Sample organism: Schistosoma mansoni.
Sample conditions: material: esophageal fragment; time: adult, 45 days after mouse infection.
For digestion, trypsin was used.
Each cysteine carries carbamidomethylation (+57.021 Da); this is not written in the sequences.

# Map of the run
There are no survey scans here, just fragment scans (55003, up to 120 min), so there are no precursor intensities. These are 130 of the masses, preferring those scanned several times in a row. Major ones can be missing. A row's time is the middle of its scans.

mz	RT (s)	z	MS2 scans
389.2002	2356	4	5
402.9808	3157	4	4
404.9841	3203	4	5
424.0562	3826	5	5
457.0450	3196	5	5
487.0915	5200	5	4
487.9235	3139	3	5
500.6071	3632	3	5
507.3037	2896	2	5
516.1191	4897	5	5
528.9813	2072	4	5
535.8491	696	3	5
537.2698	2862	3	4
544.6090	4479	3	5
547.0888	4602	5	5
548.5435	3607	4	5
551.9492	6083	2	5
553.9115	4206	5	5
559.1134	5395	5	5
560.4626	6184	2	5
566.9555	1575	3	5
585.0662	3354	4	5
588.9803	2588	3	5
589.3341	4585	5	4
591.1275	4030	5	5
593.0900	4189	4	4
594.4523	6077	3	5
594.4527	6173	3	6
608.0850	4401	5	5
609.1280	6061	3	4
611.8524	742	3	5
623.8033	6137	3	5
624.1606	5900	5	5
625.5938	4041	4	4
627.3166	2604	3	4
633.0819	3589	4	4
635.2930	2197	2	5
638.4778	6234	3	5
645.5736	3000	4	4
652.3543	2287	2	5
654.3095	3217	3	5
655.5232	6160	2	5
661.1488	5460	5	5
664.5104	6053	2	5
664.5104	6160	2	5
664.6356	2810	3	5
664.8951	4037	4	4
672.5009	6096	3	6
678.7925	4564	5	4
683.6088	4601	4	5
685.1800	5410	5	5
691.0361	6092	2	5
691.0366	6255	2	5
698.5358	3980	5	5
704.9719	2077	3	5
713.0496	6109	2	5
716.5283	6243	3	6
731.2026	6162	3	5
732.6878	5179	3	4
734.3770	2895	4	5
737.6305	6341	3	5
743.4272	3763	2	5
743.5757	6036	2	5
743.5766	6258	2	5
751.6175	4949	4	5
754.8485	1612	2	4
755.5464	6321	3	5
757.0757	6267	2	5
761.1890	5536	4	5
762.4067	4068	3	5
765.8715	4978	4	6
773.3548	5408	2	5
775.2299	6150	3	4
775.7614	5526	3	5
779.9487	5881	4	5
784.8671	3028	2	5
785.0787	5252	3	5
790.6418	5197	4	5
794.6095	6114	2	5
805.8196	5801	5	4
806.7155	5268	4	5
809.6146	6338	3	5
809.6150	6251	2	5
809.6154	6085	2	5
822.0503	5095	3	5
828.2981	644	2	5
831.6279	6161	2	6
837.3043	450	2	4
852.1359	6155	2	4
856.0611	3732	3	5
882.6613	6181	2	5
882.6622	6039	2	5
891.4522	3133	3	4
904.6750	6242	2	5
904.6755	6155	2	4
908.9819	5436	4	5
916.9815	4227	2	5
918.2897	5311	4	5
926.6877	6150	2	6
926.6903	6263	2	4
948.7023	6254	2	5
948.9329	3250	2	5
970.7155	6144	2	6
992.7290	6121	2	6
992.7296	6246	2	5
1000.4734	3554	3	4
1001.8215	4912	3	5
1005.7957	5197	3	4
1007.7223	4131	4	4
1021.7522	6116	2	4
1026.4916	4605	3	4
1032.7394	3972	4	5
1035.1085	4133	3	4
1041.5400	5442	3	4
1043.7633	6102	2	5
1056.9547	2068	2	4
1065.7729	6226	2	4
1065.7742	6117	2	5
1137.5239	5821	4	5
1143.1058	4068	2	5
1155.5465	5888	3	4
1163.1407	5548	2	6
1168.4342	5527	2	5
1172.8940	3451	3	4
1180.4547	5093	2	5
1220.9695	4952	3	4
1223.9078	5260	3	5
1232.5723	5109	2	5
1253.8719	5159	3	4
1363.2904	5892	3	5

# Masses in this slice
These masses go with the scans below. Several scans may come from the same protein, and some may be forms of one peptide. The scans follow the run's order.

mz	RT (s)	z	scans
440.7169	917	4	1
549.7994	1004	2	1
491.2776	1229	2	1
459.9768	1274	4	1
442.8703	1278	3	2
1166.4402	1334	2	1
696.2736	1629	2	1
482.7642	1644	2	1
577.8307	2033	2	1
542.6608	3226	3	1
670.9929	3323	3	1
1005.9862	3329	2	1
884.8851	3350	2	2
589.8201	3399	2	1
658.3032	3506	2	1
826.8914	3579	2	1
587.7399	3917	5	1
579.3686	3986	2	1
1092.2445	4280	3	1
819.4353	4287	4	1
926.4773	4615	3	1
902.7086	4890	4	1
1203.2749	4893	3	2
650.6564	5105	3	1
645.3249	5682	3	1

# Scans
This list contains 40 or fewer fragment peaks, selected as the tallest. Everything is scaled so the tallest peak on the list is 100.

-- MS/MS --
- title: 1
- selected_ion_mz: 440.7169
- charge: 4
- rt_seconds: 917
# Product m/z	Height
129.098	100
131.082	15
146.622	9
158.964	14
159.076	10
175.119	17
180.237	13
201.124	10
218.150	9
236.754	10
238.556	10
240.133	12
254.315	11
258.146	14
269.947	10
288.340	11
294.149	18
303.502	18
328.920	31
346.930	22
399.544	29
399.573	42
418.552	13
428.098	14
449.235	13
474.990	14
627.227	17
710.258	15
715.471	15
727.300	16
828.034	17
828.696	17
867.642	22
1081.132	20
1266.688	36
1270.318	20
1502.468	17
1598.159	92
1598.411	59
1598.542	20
Candidate sequences: unknown

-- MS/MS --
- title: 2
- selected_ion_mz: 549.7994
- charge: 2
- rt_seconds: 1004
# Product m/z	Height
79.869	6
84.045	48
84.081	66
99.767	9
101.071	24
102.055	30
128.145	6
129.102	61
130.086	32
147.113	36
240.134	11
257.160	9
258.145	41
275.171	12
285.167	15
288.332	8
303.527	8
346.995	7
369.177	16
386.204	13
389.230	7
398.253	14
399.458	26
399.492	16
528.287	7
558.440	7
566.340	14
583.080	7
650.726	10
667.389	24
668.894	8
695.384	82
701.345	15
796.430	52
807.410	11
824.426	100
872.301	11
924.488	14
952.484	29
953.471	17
Candidate sequences:
* QRIPAEEQK	secure
Protein: NADH dehydrogenase [ubiquinone] iron-sulfur protein 3, mitochondrial (A0A3Q0KJ51)
Peak annotations:
y(1): 147.113
y(2): 275.171
y(6): 701.345
b(2): 285.167
b(3): 398.253
b(5): 566.340
b(6): 695.384
b(7): 824.426
b(8): 952.484
y(1)-H2O: 129.102
y(1)-NH3: 130.086
y(2)-H2O: 257.160
y(2)-NH3: 258.145
y(3)-H2O: 386.204
y(7)-H2O: 796.430
a(1): 101.071
a(6): 667.389
a(8): 924.488
imm(E-H2O): 84.045
imm(K-NH3): 84.081
imm(E): 102.055

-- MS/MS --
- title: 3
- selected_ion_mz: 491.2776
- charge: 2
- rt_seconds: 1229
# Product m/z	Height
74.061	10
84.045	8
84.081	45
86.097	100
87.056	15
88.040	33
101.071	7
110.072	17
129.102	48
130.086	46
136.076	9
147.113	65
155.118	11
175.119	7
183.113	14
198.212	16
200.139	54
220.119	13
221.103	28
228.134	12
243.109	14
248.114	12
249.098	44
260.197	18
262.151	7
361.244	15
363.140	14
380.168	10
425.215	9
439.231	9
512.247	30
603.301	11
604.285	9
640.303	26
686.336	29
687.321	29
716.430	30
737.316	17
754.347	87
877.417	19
Candidate sequences:
* QHNQLTIK	secure
Protein: Uncharacterized protein (c15790_g1_i1, A0A146MG53)
Peak annotations:
y(1): 147.113
y(2): 260.197
y(3): 361.244
y(6): 716.430
b(3): 380.168
y(1)-H2O: 129.102
y(1)-NH3: 130.086
b(2)-H2O: 248.114
b(2)-NH3: 249.098
b(3)-NH3: 363.140
b(5)-H2O: 603.301
b(5)-NH3: 604.285
a(1): 101.071
imm(T): 74.061
imm(Q-NH3): 84.045
imm(K-NH3): 84.081
imm(L/I): 86.097
imm(N): 87.056
imm(H): 110.072
Probably mixed in: NLNQSYSR [z=2] - y(1) 175.119, b(2) 228.134, y(2) 262.151, y(3) 425.215, y(4) 512.247, y(5) 640.303, y(6) 754.347

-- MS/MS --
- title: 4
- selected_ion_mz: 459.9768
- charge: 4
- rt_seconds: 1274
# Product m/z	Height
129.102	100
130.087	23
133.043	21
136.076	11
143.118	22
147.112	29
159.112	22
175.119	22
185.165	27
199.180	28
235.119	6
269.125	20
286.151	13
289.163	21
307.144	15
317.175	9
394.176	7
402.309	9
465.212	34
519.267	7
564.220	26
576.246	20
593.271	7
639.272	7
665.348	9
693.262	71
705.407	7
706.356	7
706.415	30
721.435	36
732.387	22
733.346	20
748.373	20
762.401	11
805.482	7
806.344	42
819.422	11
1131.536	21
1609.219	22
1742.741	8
Candidate sequences:
* ERPKECPPHLQASCK	secure
Protein: Protein sleepless (G4LWX6)
Peak annotations:
y(1): 147.112
y(2): 307.144
y(3): 394.176
y(4): 465.212
y(5): 593.271
y(6): 706.356
y(9)++: 519.267
b(2): 286.151
b(9): 1131.536
y(1)-H2O: 129.102
y(1)-NH3: 130.087
y(5)-NH3: 576.246
b(2)-NH3: 269.125
imm(C(cam)): 133.043

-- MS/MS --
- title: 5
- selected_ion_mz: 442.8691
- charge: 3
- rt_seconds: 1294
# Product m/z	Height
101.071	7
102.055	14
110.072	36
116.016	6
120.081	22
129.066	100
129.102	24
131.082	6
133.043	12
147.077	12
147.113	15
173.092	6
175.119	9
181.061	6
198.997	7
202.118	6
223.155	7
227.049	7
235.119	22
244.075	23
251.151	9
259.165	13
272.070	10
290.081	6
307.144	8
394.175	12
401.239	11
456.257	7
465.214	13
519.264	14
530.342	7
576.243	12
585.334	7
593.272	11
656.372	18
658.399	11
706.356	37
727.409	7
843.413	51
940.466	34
Against scan 4, this peptide measures about 510.29 Da lighter. Shared peaks include that scan's y(1), y(2), y(3), y(4), y(5), y(6) and y(9)++.
Candidate sequences:
* ECPPHLQASCK	secure
Protein: Protein sleepless (G4LWX6)
Peak annotations:
y(1): 147.113
y(2): 307.144
y(3): 394.175
y(4): 465.214
y(5): 593.272
y(6): 706.356
y(7): 843.413
y(8): 940.466
y(9)++: 519.264
b(2): 290.081
y(1)-H2O: 129.102
y(5)-NH3: 576.243
b(2)-H2O: 272.070
a(1): 102.055
HL-CO internal: 223.155
PH internal: 235.119
HL internal: 251.151
imm(Q): 101.071
imm(H): 110.072
imm(C(cam)): 133.043

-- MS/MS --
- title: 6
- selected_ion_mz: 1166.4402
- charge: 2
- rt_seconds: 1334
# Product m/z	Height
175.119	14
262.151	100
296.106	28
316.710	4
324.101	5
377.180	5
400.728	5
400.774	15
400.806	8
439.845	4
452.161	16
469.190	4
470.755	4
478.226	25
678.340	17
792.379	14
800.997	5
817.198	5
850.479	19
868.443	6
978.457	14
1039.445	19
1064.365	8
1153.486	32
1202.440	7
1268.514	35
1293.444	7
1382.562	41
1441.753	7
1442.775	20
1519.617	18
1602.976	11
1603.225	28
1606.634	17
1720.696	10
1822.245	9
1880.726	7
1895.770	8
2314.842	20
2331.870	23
Candidate sequences:
* CYQCNSHNDNSCNSITDSR	secure
Protein: Protein sleepless (G4LWX6)
Peak annotations:
y(1): 175.119
y(2): 262.151
y(3): 377.180
y(4): 478.226
y(6): 678.340
y(7): 792.379
y(9): 1039.445
y(10): 1153.486
y(11): 1268.514
y(12): 1382.562
y(13): 1519.617
y(14): 1606.634
y(15): 1720.696
y(16): 1880.726
b(2): 324.101
b(3): 452.161
b(8): 1064.365
b(10): 1293.444
a(2): 296.106
precursor: 2331.870

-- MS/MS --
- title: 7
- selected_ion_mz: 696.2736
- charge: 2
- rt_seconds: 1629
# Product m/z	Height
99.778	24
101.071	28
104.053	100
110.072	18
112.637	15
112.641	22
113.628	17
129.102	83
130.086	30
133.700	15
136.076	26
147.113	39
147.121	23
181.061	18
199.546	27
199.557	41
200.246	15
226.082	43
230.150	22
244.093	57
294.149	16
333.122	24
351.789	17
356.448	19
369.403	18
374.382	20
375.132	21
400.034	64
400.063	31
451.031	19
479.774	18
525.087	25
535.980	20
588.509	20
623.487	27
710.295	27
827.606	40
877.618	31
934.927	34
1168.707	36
Candidate sequences:
* QDMNSMNNYM(+15.99)K	favoured
* QDMNSM(+15.99)NNYMK	outside chance
The site of the modification is ambiguous.
Protein: Uncharacterized protein (c15790_g1_i1, A0A146MG53)
Peak annotations, taking the likeliest candidate:
y(1): 147.113
y(2): 294.149
b(2): 244.093
b(3): 375.132
y(1)-H2O: 129.102
y(1)-NH3: 130.086
y(2)-CH4SO: 230.150
b(2)-H2O: 226.082
a(1): 101.071
MNS internal: 333.122
imm(M): 104.053
imm(Y): 136.076

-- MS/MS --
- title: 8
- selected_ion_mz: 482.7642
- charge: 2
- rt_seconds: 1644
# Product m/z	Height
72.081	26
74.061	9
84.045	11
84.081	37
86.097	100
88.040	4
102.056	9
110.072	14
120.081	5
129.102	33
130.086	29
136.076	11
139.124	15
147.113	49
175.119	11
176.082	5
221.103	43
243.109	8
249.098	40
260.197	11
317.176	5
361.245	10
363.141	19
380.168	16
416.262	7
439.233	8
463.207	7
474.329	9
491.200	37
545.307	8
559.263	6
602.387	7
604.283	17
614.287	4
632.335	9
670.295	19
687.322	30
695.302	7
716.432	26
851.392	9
Compared with scan 3, this peptide measures about 17.03 Da lighter. Recurring here: scan 3's y(1), y(2), y(3) and y(6). Shifted by that mass: scan 3's b(3) to 363.141.
Candidate sequences:
* (-17.03)-QHNQLTIK	secure
Protein: Uncharacterized protein (c15790_g1_i1, A0A146MG53)
Peak annotations:
y(1): 147.113
y(2): 260.197
y(3): 361.245
y(4): 474.329
y(5): 602.387
y(6): 716.432
b(2): 249.098
b(3): 363.141
b(4): 491.200
b(5): 604.283
y(1)-H2O: 129.102
y(1)-NH3: 130.086
b(6)-H2O: 687.322
a(1): 84.045
a(2): 221.103
a(4): 463.207
NQ internal: 243.109
HNQ internal: 380.168
imm(T): 74.061
imm(K-NH3): 84.081
imm(L/I): 86.097
imm(H): 110.072

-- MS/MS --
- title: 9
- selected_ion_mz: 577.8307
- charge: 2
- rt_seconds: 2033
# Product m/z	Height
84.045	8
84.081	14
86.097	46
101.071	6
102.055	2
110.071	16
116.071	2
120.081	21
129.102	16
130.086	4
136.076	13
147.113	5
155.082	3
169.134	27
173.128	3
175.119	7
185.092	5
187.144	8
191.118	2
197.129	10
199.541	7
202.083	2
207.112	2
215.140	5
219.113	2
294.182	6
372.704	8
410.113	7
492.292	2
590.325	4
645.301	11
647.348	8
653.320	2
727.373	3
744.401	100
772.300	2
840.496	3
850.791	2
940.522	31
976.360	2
Candidate sequences:
* ITPVPGSAVTGR	probable
Protein: Host cell factor (DHcf) (A0A3Q0KJ30)
Peak annotations:
y(1): 175.119
y(6): 590.325
y(7): 647.348
y(8): 744.401
y(8)++: 372.704
y(10): 940.522
b(2): 215.140
y(8)-NH3: 727.373
b(2)-H2O: 197.129
b(3)-H2O: 294.182
a(2): 187.144
PG internal: 155.082
imm(L/I): 86.097

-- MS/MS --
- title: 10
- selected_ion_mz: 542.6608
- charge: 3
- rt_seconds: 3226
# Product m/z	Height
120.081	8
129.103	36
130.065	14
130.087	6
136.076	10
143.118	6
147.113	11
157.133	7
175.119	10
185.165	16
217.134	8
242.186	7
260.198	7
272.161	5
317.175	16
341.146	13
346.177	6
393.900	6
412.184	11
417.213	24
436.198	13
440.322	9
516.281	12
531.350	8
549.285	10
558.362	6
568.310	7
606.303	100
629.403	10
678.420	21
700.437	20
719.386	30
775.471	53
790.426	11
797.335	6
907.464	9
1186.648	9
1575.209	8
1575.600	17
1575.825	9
Candidate sequences:
* VLKVPENAPFTAVLK	probable
Protein: Ubiquitin-fold modifier 1 (C4QLP6)
Peak annotations:
y(1): 147.113
y(2): 260.198
y(5): 531.350
y(6): 678.420
y(7): 775.471
y(11): 1186.648
b(4): 440.322
y(1)-H2O: 129.103
y(1)-NH3: 130.087
a(2): 185.165
TAV internal: 272.161
PEN internal: 341.146
PFT internal: 346.177
PENA internal: 412.184
APFT internal: 417.213
PFTAV internal: 516.281
imm(F): 120.081
Probably mixed in: LKGYTSWAIGLTCR [z=3] - y(1) 175.119, b(2) 242.186, y(3) 436.198, y(4) 549.285, y(5) 606.303, y(6) 719.386, y(7) 790.426, b(8) 907.464

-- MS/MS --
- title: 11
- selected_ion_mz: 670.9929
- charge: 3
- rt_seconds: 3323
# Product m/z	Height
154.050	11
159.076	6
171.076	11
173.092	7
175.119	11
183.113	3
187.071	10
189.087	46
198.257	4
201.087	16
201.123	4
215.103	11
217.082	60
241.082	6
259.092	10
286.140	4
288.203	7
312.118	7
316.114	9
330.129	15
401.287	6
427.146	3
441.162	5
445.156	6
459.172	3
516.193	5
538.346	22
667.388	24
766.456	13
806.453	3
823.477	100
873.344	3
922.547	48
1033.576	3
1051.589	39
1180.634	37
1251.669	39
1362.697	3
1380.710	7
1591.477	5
Candidate sequences:
* SEVDAEEAEEVGVEHLLR	secure
Protein: 26S proteasome non-ATPase regulatory subunit 7 (M67 family) (G4LX53)
Peak annotations:
y(1): 175.119
y(2): 288.203
y(3): 401.287
y(4): 538.346
y(5): 667.388
y(6): 766.456
y(7): 823.477
y(8): 922.547
y(9): 1051.589
y(10): 1180.634
y(11): 1251.669
y(12): 1380.710
b(2): 217.082
y(7)-NH3: 806.453
y(9)-H2O: 1033.576
y(12)-H2O: 1362.697
a(2): 189.087
DA-CO internal: 159.076
AE-CO internal: 173.092
DA internal: 187.071
AE internal: 201.087
VD internal: 215.103
EE-H2O internal: 241.082
EE internal: 259.092
VDA internal: 286.140
AEE-H2O internal: 312.118
DAE internal: 316.114
AEE internal: 330.129
DAEE internal: 445.156
EEAE internal: 459.172

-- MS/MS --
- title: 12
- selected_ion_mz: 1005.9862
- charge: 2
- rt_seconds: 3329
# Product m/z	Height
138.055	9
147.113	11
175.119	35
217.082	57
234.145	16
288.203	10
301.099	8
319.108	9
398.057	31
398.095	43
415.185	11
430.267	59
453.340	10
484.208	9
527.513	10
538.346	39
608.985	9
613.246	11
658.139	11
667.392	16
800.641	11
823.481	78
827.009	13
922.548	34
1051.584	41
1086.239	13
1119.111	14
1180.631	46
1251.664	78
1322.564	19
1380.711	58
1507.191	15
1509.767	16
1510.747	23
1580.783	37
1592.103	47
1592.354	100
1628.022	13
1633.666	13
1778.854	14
Same neutral mass as scan 11, in a different charge state and at about the same time. The peaks in common include that scan's y(4), y(5), y(7), y(8), y(9), y(10), y(11) and y(12).
Candidate sequences:
* SEVDAEEAEEVGVEHLLR	secure
Protein: 26S proteasome non-ATPase regulatory subunit 7 (M67 family) (G4LX53)
Peak annotations:
y(1): 175.119
y(2): 288.203
y(4): 538.346
y(5): 667.392
y(7): 823.481
y(8): 922.548
y(9): 1051.584
y(10): 1180.631
y(11): 1251.664
y(12): 1380.711
y(13): 1509.767
y(14): 1580.783
b(2): 217.082
b(5)-H2O: 484.208
b(6)-H2O: 613.246
EVDA internal: 415.185

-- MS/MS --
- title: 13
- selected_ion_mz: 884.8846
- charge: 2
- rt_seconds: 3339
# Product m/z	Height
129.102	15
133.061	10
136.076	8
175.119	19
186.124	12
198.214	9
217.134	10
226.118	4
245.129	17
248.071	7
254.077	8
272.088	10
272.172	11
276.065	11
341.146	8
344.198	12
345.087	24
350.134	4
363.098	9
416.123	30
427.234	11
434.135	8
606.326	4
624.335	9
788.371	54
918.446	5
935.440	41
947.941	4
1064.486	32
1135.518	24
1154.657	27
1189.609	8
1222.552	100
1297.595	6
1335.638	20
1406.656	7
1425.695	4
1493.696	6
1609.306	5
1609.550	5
Candidate sequences:
* DCSAISAEFPQCLDR	secure
Protein: Protein sleepless (G4LWX6)
Peak annotations:
y(1): 175.119
y(6): 788.371
y(7): 935.440
y(8): 1064.486
y(9): 1135.518
y(10): 1222.552
y(11): 1335.638
y(13): 1493.696
b(2): 276.065
b(3): 363.098
b(4): 434.135
b(3)-H2O: 345.087
b(4)-H2O: 416.123
a(2): 248.071
FP-CO internal: 217.134
PQ internal: 226.118
FP internal: 245.129

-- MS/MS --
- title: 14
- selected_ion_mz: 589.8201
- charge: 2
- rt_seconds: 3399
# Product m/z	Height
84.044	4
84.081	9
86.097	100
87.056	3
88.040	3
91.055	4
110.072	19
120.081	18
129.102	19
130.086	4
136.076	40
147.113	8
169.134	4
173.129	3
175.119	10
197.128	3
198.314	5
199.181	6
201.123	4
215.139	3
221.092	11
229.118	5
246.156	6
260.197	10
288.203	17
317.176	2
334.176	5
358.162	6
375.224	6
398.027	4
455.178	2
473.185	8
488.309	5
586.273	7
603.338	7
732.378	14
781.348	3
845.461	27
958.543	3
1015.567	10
Candidate sequences:
* YGIIEDIDIK	secure
Protein: Putative RNA-binding protein (G4VIC8)
Peak annotations:
y(1): 147.113
y(2): 260.197
y(3): 375.224
y(4): 488.309
y(5): 603.338
y(6): 732.378
y(7): 845.461
y(8): 958.543
y(9): 1015.567
b(2): 221.092
b(3): 334.176
y(1)-H2O: 129.102
y(1)-NH3: 130.086
DI-CO internal: 201.123
DI internal: 229.118
IED internal: 358.162
EDID internal: 473.185
imm(E-H2O): 84.044
imm(K-NH3): 84.081
imm(L/I): 86.097
imm(D): 88.040
imm(Y): 136.076

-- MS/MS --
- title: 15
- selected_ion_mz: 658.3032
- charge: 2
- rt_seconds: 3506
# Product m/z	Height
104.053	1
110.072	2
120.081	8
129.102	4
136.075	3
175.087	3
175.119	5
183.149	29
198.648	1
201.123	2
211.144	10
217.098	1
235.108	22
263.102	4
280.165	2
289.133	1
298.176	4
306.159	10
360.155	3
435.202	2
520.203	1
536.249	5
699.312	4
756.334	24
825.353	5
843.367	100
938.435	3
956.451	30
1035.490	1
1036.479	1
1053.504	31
Candidate sequences:
* DFPLSGYTEMR	secure
Protein: NADH dehydrogenase [ubiquinone] iron-sulfur protein 3, mitochondrial (A0A3Q0KJ51)
Peak annotations:
y(1): 175.119
y(2): 306.159
y(3): 435.202
y(4): 536.249
y(5): 699.312
y(6): 756.334
y(7): 843.367
y(8): 956.451
y(9): 1053.504
b(2): 263.102
b(3): 360.155
y(2)-NH3: 289.133
y(7)-H2O: 825.353
y(8)-H2O: 938.435
y(9)-H2O: 1035.490
y(9)-NH3: 1036.479
a(2): 235.108
PL-CO internal: 183.149
LS internal: 201.123
PL internal: 211.144
PLS-H2O internal: 280.165
PLS internal: 298.176
imm(M): 104.053
imm(F): 120.081
imm(Y): 136.075

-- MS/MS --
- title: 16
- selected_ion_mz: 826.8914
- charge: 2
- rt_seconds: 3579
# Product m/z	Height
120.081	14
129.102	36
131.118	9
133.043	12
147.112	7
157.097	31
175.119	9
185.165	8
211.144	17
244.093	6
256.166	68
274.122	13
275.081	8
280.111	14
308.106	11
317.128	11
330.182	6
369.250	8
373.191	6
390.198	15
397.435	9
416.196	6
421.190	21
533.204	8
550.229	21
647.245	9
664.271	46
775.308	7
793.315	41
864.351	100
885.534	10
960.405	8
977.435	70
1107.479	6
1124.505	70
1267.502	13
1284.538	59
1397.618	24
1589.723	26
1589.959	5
Candidate sequences:
* GVVLCFLAENCNEK	secure
Protein: 40S ribosomal protein S12 (G4VAJ9)
Peak annotations:
y(1): 147.112
y(3): 390.198
y(4): 550.229
y(5): 664.271
y(6): 793.315
y(7): 864.351
y(8): 977.435
y(9): 1124.505
y(10): 1284.538
y(11): 1397.618
b(2): 157.097
b(3): 256.166
b(4): 369.250
y(4)-NH3: 533.204
y(5)-NH3: 647.245
y(6)-H2O: 775.308
y(8)-NH3: 960.405
y(9)-NH3: 1107.479
y(10)-NH3: 1267.502
a(2): 129.102
EN internal: 244.093
LC internal: 274.122
NC internal: 275.081
CF-CO internal: 280.111
CF internal: 308.106
VLC internal: 373.191
LCF internal: 421.190
imm(F): 120.081
imm(C(cam)): 133.043

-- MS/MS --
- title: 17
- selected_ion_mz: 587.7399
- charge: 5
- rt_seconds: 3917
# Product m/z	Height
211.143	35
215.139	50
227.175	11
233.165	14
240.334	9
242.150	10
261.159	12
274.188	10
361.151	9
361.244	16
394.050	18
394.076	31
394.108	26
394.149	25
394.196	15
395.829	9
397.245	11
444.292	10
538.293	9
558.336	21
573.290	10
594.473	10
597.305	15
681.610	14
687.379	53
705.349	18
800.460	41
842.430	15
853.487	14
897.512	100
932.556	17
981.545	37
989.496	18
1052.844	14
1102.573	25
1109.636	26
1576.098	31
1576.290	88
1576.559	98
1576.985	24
Candidate sequences:
* TIGQVCRIQFLLSPLVKQHNQLTIK	uncertain
Protein: Uncharacterized protein (c15790_g1_i1, A0A146MG53), if the peptide is right
Peak annotations:
y(3): 361.244
y(7): 853.487
y(8): 981.545
y(9): 1109.636
b(2): 215.139

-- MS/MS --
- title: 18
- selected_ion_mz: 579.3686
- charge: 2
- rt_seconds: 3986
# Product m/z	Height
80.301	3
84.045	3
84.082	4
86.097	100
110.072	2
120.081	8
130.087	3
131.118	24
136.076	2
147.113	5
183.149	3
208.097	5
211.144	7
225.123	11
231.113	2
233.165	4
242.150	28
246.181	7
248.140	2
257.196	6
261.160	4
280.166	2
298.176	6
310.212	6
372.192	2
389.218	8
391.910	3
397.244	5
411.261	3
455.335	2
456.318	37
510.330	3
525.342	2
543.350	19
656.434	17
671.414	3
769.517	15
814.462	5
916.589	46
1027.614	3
Candidate sequences:
* IQFLLSPLVK	secure
Protein: Uncharacterized protein (c15790_g1_i1, A0A146MG53)
Peak annotations:
y(1): 147.113
y(2): 246.181
y(4): 456.318
y(5): 543.350
y(6): 656.434
y(7): 769.517
y(8): 916.589
b(2): 242.150
b(3): 389.218
y(1)-NH3: 130.087
y(5)-H2O: 525.342
y(9)-NH3: 1027.614
b(2)-NH3: 225.123
b(3)-NH3: 372.192
PL-CO internal: 183.149
PL internal: 211.144
FL-CO internal: 233.165
FL internal: 261.160
LSP-H2O internal: 280.166
LSP internal: 298.176
PLV internal: 310.212
SPLV internal: 397.244
LLSP internal: 411.261
imm(Q-NH3): 84.045
imm(K-NH3): 84.082
imm(L/I): 86.097
imm(F): 120.081

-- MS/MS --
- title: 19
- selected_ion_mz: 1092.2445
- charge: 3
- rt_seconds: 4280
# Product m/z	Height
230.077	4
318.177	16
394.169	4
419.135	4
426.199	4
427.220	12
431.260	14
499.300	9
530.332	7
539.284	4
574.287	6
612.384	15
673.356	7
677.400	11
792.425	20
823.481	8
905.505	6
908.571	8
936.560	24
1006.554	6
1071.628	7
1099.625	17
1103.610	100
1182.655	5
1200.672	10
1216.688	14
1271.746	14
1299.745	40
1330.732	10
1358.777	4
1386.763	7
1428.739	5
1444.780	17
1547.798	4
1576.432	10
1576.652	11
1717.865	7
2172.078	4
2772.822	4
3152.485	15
Candidate sequences:
* LGATRLPGGIYTVSCGNINNLPTIDFVINGK	secure
Protein: Cathepsin D (A01 family) (G4VEV6)
Peak annotations:
y(3): 318.177
y(4): 431.260
y(5): 530.332
y(6): 677.400
y(7): 792.425
y(8): 905.505
y(9): 1006.554
y(10): 1103.610
y(11): 1216.688
y(12): 1330.732
y(13): 1444.780
b(5): 499.300
b(6): 612.384
b(9): 823.481
b(10): 936.560
b(11): 1099.625
b(12): 1200.672
b(13): 1299.745
b(14): 1386.763
b(17): 1717.865
b(12)-H2O: 1182.655
a(10): 908.571
a(11): 1071.628
a(13): 1271.746
a(14): 1358.777
SCGN internal: 419.135
PTID internal: 427.220
PTIDF internal: 574.287
PTIDFV internal: 673.356

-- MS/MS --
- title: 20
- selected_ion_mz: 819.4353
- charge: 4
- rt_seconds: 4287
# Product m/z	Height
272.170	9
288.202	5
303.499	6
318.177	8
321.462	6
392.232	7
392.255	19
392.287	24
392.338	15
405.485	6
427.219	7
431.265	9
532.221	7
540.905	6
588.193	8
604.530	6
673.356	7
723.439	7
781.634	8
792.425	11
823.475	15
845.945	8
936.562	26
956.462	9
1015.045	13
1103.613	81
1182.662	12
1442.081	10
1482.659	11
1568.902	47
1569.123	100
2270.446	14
Same neutral mass as scan 19, at another charge and at about the same time. Recurring here: that scan's b(9), b(10), y(3), y(4), y(7) and y(10).
Candidate sequences:
* LGATRLPGGIYTVSCGNINNLPTIDFVINGK	uncertain
Protein: Cathepsin D (A01 family) (G4VEV6), if the peptide is right
Peak annotations:
y(3): 318.177
y(4): 431.265
y(7): 792.425
y(10): 1103.613
b(9): 823.475
b(10): 936.562
b(12)-H2O: 1182.662
PTID internal: 427.219
PTIDFV internal: 673.356

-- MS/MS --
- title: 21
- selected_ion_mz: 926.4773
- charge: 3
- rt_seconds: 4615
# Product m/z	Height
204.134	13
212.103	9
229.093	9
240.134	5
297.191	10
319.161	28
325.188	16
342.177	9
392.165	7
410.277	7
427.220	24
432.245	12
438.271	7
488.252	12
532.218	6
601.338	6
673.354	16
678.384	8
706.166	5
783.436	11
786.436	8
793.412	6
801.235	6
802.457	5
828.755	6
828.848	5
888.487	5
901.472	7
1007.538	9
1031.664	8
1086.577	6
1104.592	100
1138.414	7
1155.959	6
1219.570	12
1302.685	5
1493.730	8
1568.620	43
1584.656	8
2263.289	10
Candidate sequences:
* LPGGIYTVSCGNINNLPTIDFVIN(+0.98)GK	probable
Protein: Cathepsin D (A01 family) (G4VEV6)
Peak annotations:
y(2): 204.134
y(3): 319.161
y(4): 432.245
y(6): 678.384
y(7): 793.412
y(9): 1007.538
y(10): 1104.592
b(4): 325.188
b(5): 438.271
b(6): 601.338
b(9): 888.487
b(12): 1219.570
y(10)-H2O: 1086.577
b(8)-H2O: 783.436
a(4): 297.191
a(5): 410.277
PGG internal: 212.103
NN internal: 229.093
NIN internal: 342.177
PTID internal: 427.220
PGGIY internal: 488.252
PTIDFV internal: 673.354

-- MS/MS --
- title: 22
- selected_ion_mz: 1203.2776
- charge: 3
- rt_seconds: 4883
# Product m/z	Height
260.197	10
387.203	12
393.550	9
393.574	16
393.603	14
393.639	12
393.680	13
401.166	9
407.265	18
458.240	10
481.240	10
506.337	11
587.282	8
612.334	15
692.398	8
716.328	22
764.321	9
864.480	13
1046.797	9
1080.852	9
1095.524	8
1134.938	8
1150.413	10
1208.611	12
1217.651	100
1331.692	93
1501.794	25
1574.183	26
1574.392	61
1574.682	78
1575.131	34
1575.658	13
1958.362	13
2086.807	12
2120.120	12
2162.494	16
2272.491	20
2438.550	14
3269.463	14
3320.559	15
Candidate sequences:
* FAAEEFSVPAATSAIITDDGIGINPQQTAGEVFLK	uncertain
Protein: Ubiquitin-fold modifier 1 (C4QLP6), if the peptide is right
Peak annotations:
y(2): 260.197
y(3): 407.265
y(4): 506.337
y(6): 692.398
y(8): 864.480
y(11): 1217.651
y(12): 1331.692
y(14): 1501.794
b(7)-H2O: 764.321
AAEE internal: 401.166

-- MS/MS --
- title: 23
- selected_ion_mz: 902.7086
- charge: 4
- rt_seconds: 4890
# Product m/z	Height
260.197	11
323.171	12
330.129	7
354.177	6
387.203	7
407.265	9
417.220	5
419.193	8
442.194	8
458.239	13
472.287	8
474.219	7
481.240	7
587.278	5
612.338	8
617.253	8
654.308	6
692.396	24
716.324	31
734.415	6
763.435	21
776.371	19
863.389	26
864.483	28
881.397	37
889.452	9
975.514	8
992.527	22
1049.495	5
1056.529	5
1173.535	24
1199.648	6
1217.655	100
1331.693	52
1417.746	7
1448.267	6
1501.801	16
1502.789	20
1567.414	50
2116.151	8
Candidate sequences:
* FAAEEFSVPAATSAIITDDGIGINPQQTAGEVFLK	probable
Protein: Ubiquitin-fold modifier 1 (C4QLP6)
Peak annotations:
y(2): 260.197
y(3): 407.265
y(6): 692.396
y(7): 763.435
y(8): 864.483
y(11): 1217.655
y(12): 1331.693
y(14): 1501.801
b(4): 419.193
b(8): 881.397
b(10): 1049.495
y(9)-NH3: 975.514
y(11)-H2O: 1199.648
y(29)-H2O++: 1448.267
b(8)-H2O: 863.389
AEE internal: 330.129
PQQ internal: 354.177

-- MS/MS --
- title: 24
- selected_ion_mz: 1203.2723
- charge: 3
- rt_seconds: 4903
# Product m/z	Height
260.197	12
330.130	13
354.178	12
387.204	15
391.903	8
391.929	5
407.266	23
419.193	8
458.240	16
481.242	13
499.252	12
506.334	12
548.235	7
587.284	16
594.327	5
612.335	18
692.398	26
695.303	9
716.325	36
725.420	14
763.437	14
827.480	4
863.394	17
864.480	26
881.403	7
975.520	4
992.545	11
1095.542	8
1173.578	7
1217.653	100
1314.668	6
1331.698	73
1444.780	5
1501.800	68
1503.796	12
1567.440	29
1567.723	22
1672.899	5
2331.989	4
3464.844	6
Same neutral mass as scan 23, at another charge and at about the same time. The peaks in common include scan 23's y(2), y(3), y(6), y(7), y(8), y(11), y(12) and y(14).
Candidate sequences:
* FAAEEFSVPAATSAIITDDGIGINPQQTAGEVFLK	probable
Protein: Ubiquitin-fold modifier 1 (C4QLP6)
Peak annotations:
y(2): 260.197
y(3): 407.266
y(4): 506.334
y(6): 692.398
y(7): 763.437
y(8): 864.480
y(9): 992.545
y(11): 1217.653
y(12): 1331.698
y(13): 1444.780
y(14): 1501.800
b(4): 419.193
b(5): 548.235
b(6): 695.303
b(8): 881.403
y(9)-NH3: 975.520
y(12)-NH3: 1314.668
b(8)-H2O: 863.394
AEE internal: 330.130
PQQ internal: 354.178
PAATSA internal: 499.252

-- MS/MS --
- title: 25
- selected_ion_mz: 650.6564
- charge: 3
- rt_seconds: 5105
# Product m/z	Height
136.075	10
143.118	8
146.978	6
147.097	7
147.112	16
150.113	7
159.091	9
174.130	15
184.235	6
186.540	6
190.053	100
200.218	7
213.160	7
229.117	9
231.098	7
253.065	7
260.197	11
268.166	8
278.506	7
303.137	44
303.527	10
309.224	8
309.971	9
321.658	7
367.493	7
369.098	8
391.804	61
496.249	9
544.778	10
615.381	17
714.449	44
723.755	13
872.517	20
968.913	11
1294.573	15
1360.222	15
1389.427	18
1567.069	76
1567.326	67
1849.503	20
Candidate sequences:
* (+42.01)-M(+15.99)LATEMDLDSAVQQVLK	probable
Protein: 40S ribosomal protein S12 (G4VAJ9)
Peak annotations:
y(1): 147.112
y(2): 260.197
y(5): 615.381
y(6): 714.449
y(8): 872.517
b(1): 190.053
b(2): 303.137

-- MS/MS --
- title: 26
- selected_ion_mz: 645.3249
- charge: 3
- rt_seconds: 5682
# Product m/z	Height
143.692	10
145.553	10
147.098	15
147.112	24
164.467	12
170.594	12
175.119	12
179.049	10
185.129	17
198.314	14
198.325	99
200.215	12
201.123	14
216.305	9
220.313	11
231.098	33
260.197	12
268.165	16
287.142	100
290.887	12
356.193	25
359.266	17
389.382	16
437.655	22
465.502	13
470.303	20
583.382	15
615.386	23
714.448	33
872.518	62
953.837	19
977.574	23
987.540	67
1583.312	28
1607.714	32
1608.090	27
Relative to scan 25, this peptide measures about 15.99 Da lighter. Shared peaks include scan 25's y(1), y(2), y(5), y(6) and y(8). Shifted by that mass: that scan's b(2) to 287.142.
Candidate sequences:
* (+42.01)-MLATEMDLDSAVQQVLK	secure
Protein: 40S ribosomal protein S12 (G4VAJ9)
Peak annotations:
y(1): 147.112
y(2): 260.197
y(3): 359.266
y(5): 615.386
y(6): 714.448
y(8): 872.518
y(9): 987.540
b(2): 287.142
y(4)-NH3: 470.303
VQQ internal: 356.193

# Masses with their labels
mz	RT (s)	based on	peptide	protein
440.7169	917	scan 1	not assigned	-
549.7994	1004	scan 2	QRIPAEEQK	NADH dehydrogenase [ubiquinone] iron-sulfur protein 3, mitochondrial (A0A3Q0KJ51)
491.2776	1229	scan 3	QHNQLTIK	Uncharacterized protein (A0A146MG53)
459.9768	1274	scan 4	ERPKECPPHLQASCK	Protein sleepless (G4LWX6)
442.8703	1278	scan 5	ECPPHLQASCK	Protein sleepless (G4LWX6)
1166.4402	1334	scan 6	CYQCNSHNDNSCNSITDSR	Protein sleepless (G4LWX6)
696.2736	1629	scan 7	QDMNSMNNYM(+15.99)K (site uncertain)	Uncharacterized protein (A0A146MG53)
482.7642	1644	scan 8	(-17.03)-QHNQLTIK	Uncharacterized protein (A0A146MG53)
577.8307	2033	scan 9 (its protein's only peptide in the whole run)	ITPVPGSAVTGR	Host cell factor (DHcf) (A0A3Q0KJ30) (rests on one peptide)
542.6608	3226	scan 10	VLKVPENAPFTAVLK	Ubiquitin-fold modifier 1 (C4QLP6)
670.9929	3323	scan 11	SEVDAEEAEEVGVEHLLR	26S proteasome non-ATPase regulatory subunit 7 (M67 family) (G4LX53)
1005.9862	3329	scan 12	SEVDAEEAEEVGVEHLLR	26S proteasome non-ATPase regulatory subunit 7 (M67 family) (G4LX53)
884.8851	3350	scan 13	DCSAISAEFPQCLDR	Protein sleepless (G4LWX6)
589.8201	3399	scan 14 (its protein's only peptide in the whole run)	YGIIEDIDIK	Putative RNA-binding protein (G4VIC8) (rests on one peptide)
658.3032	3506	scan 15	DFPLSGYTEMR	NADH dehydrogenase [ubiquinone] iron-sulfur protein 3, mitochondrial (A0A3Q0KJ51)
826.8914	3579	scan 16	GVVLCFLAENCNEK	40S ribosomal protein S12 (G4VAJ9)
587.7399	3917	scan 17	TIGQVCRIQFLLSPLVKQHNQLTIK (uncertain)	Uncharacterized protein (A0A146MG53), if the peptide is right
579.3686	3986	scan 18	IQFLLSPLVK	Uncharacterized protein (A0A146MG53)
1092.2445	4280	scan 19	LGATRLPGGIYTVSCGNINNLPTIDFVINGK	Cathepsin D (A01 family) (G4VEV6)
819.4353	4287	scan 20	LGATRLPGGIYTVSCGNINNLPTIDFVINGK (uncertain)	Cathepsin D (A01 family) (G4VEV6), if the peptide is right
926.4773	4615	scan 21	LPGGIYTVSCGNINNLPTIDFVIN(+0.98)GK	Cathepsin D (A01 family) (G4VEV6)
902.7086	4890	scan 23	FAAEEFSVPAATSAIITDDGIGINPQQTAGEVFLK	Ubiquitin-fold modifier 1 (C4QLP6)
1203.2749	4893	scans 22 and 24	FAAEEFSVPAATSAIITDDGIGINPQQTAGEVFLK	Ubiquitin-fold modifier 1 (C4QLP6)
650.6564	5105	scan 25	(+42.01)-M(+15.99)LATEMDLDSAVQQVLK	40S ribosomal protein S12 (G4VAJ9)
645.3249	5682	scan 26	(+42.01)-MLATEMDLDSAVQQVLK	40S ribosomal protein S12 (G4VAJ9)

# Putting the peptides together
- Scans 2 and 15: 2 peptides of NADH dehydrogenase [ubiquinone] iron-sulfur protein 3, mitochondrial (A0A3Q0KJ51). These scans cover residues 37-45 and 192-202 of its 266 residues.
- Scans 3, 7, 8 and 18: 3 peptides of Uncharacterized protein (c15790_g1_i1, A0A146MG53). These scans cover residues 113-130 and 134-144 of its 161 residues. Scan 17 may belong here too.
- Scans 4, 5, 6 and 13: 4 peptides of Protein sleepless (G4LWX6). These scans cover residues 26-59 and 84-98 of its 146 residues.
- Scans 10, 23 and 24: 2 peptides of Ubiquitin-fold modifier 1 (C4QLP6). These scans cover residues 20-69 of its 85 residues. Scan 22 may belong here too.
- Scans 16, 25 and 26: 2 peptides of 40S ribosomal protein S12 (G4VAJ9). These scans cover residues 1-17 and 40-53 of its 131 residues.
- Scans 19 and 21: 2 peptides of Cathepsin D (A01 family) (G4VEV6). These scans cover residues 290-320 of its 428 residues. Scan 20 may belong here too.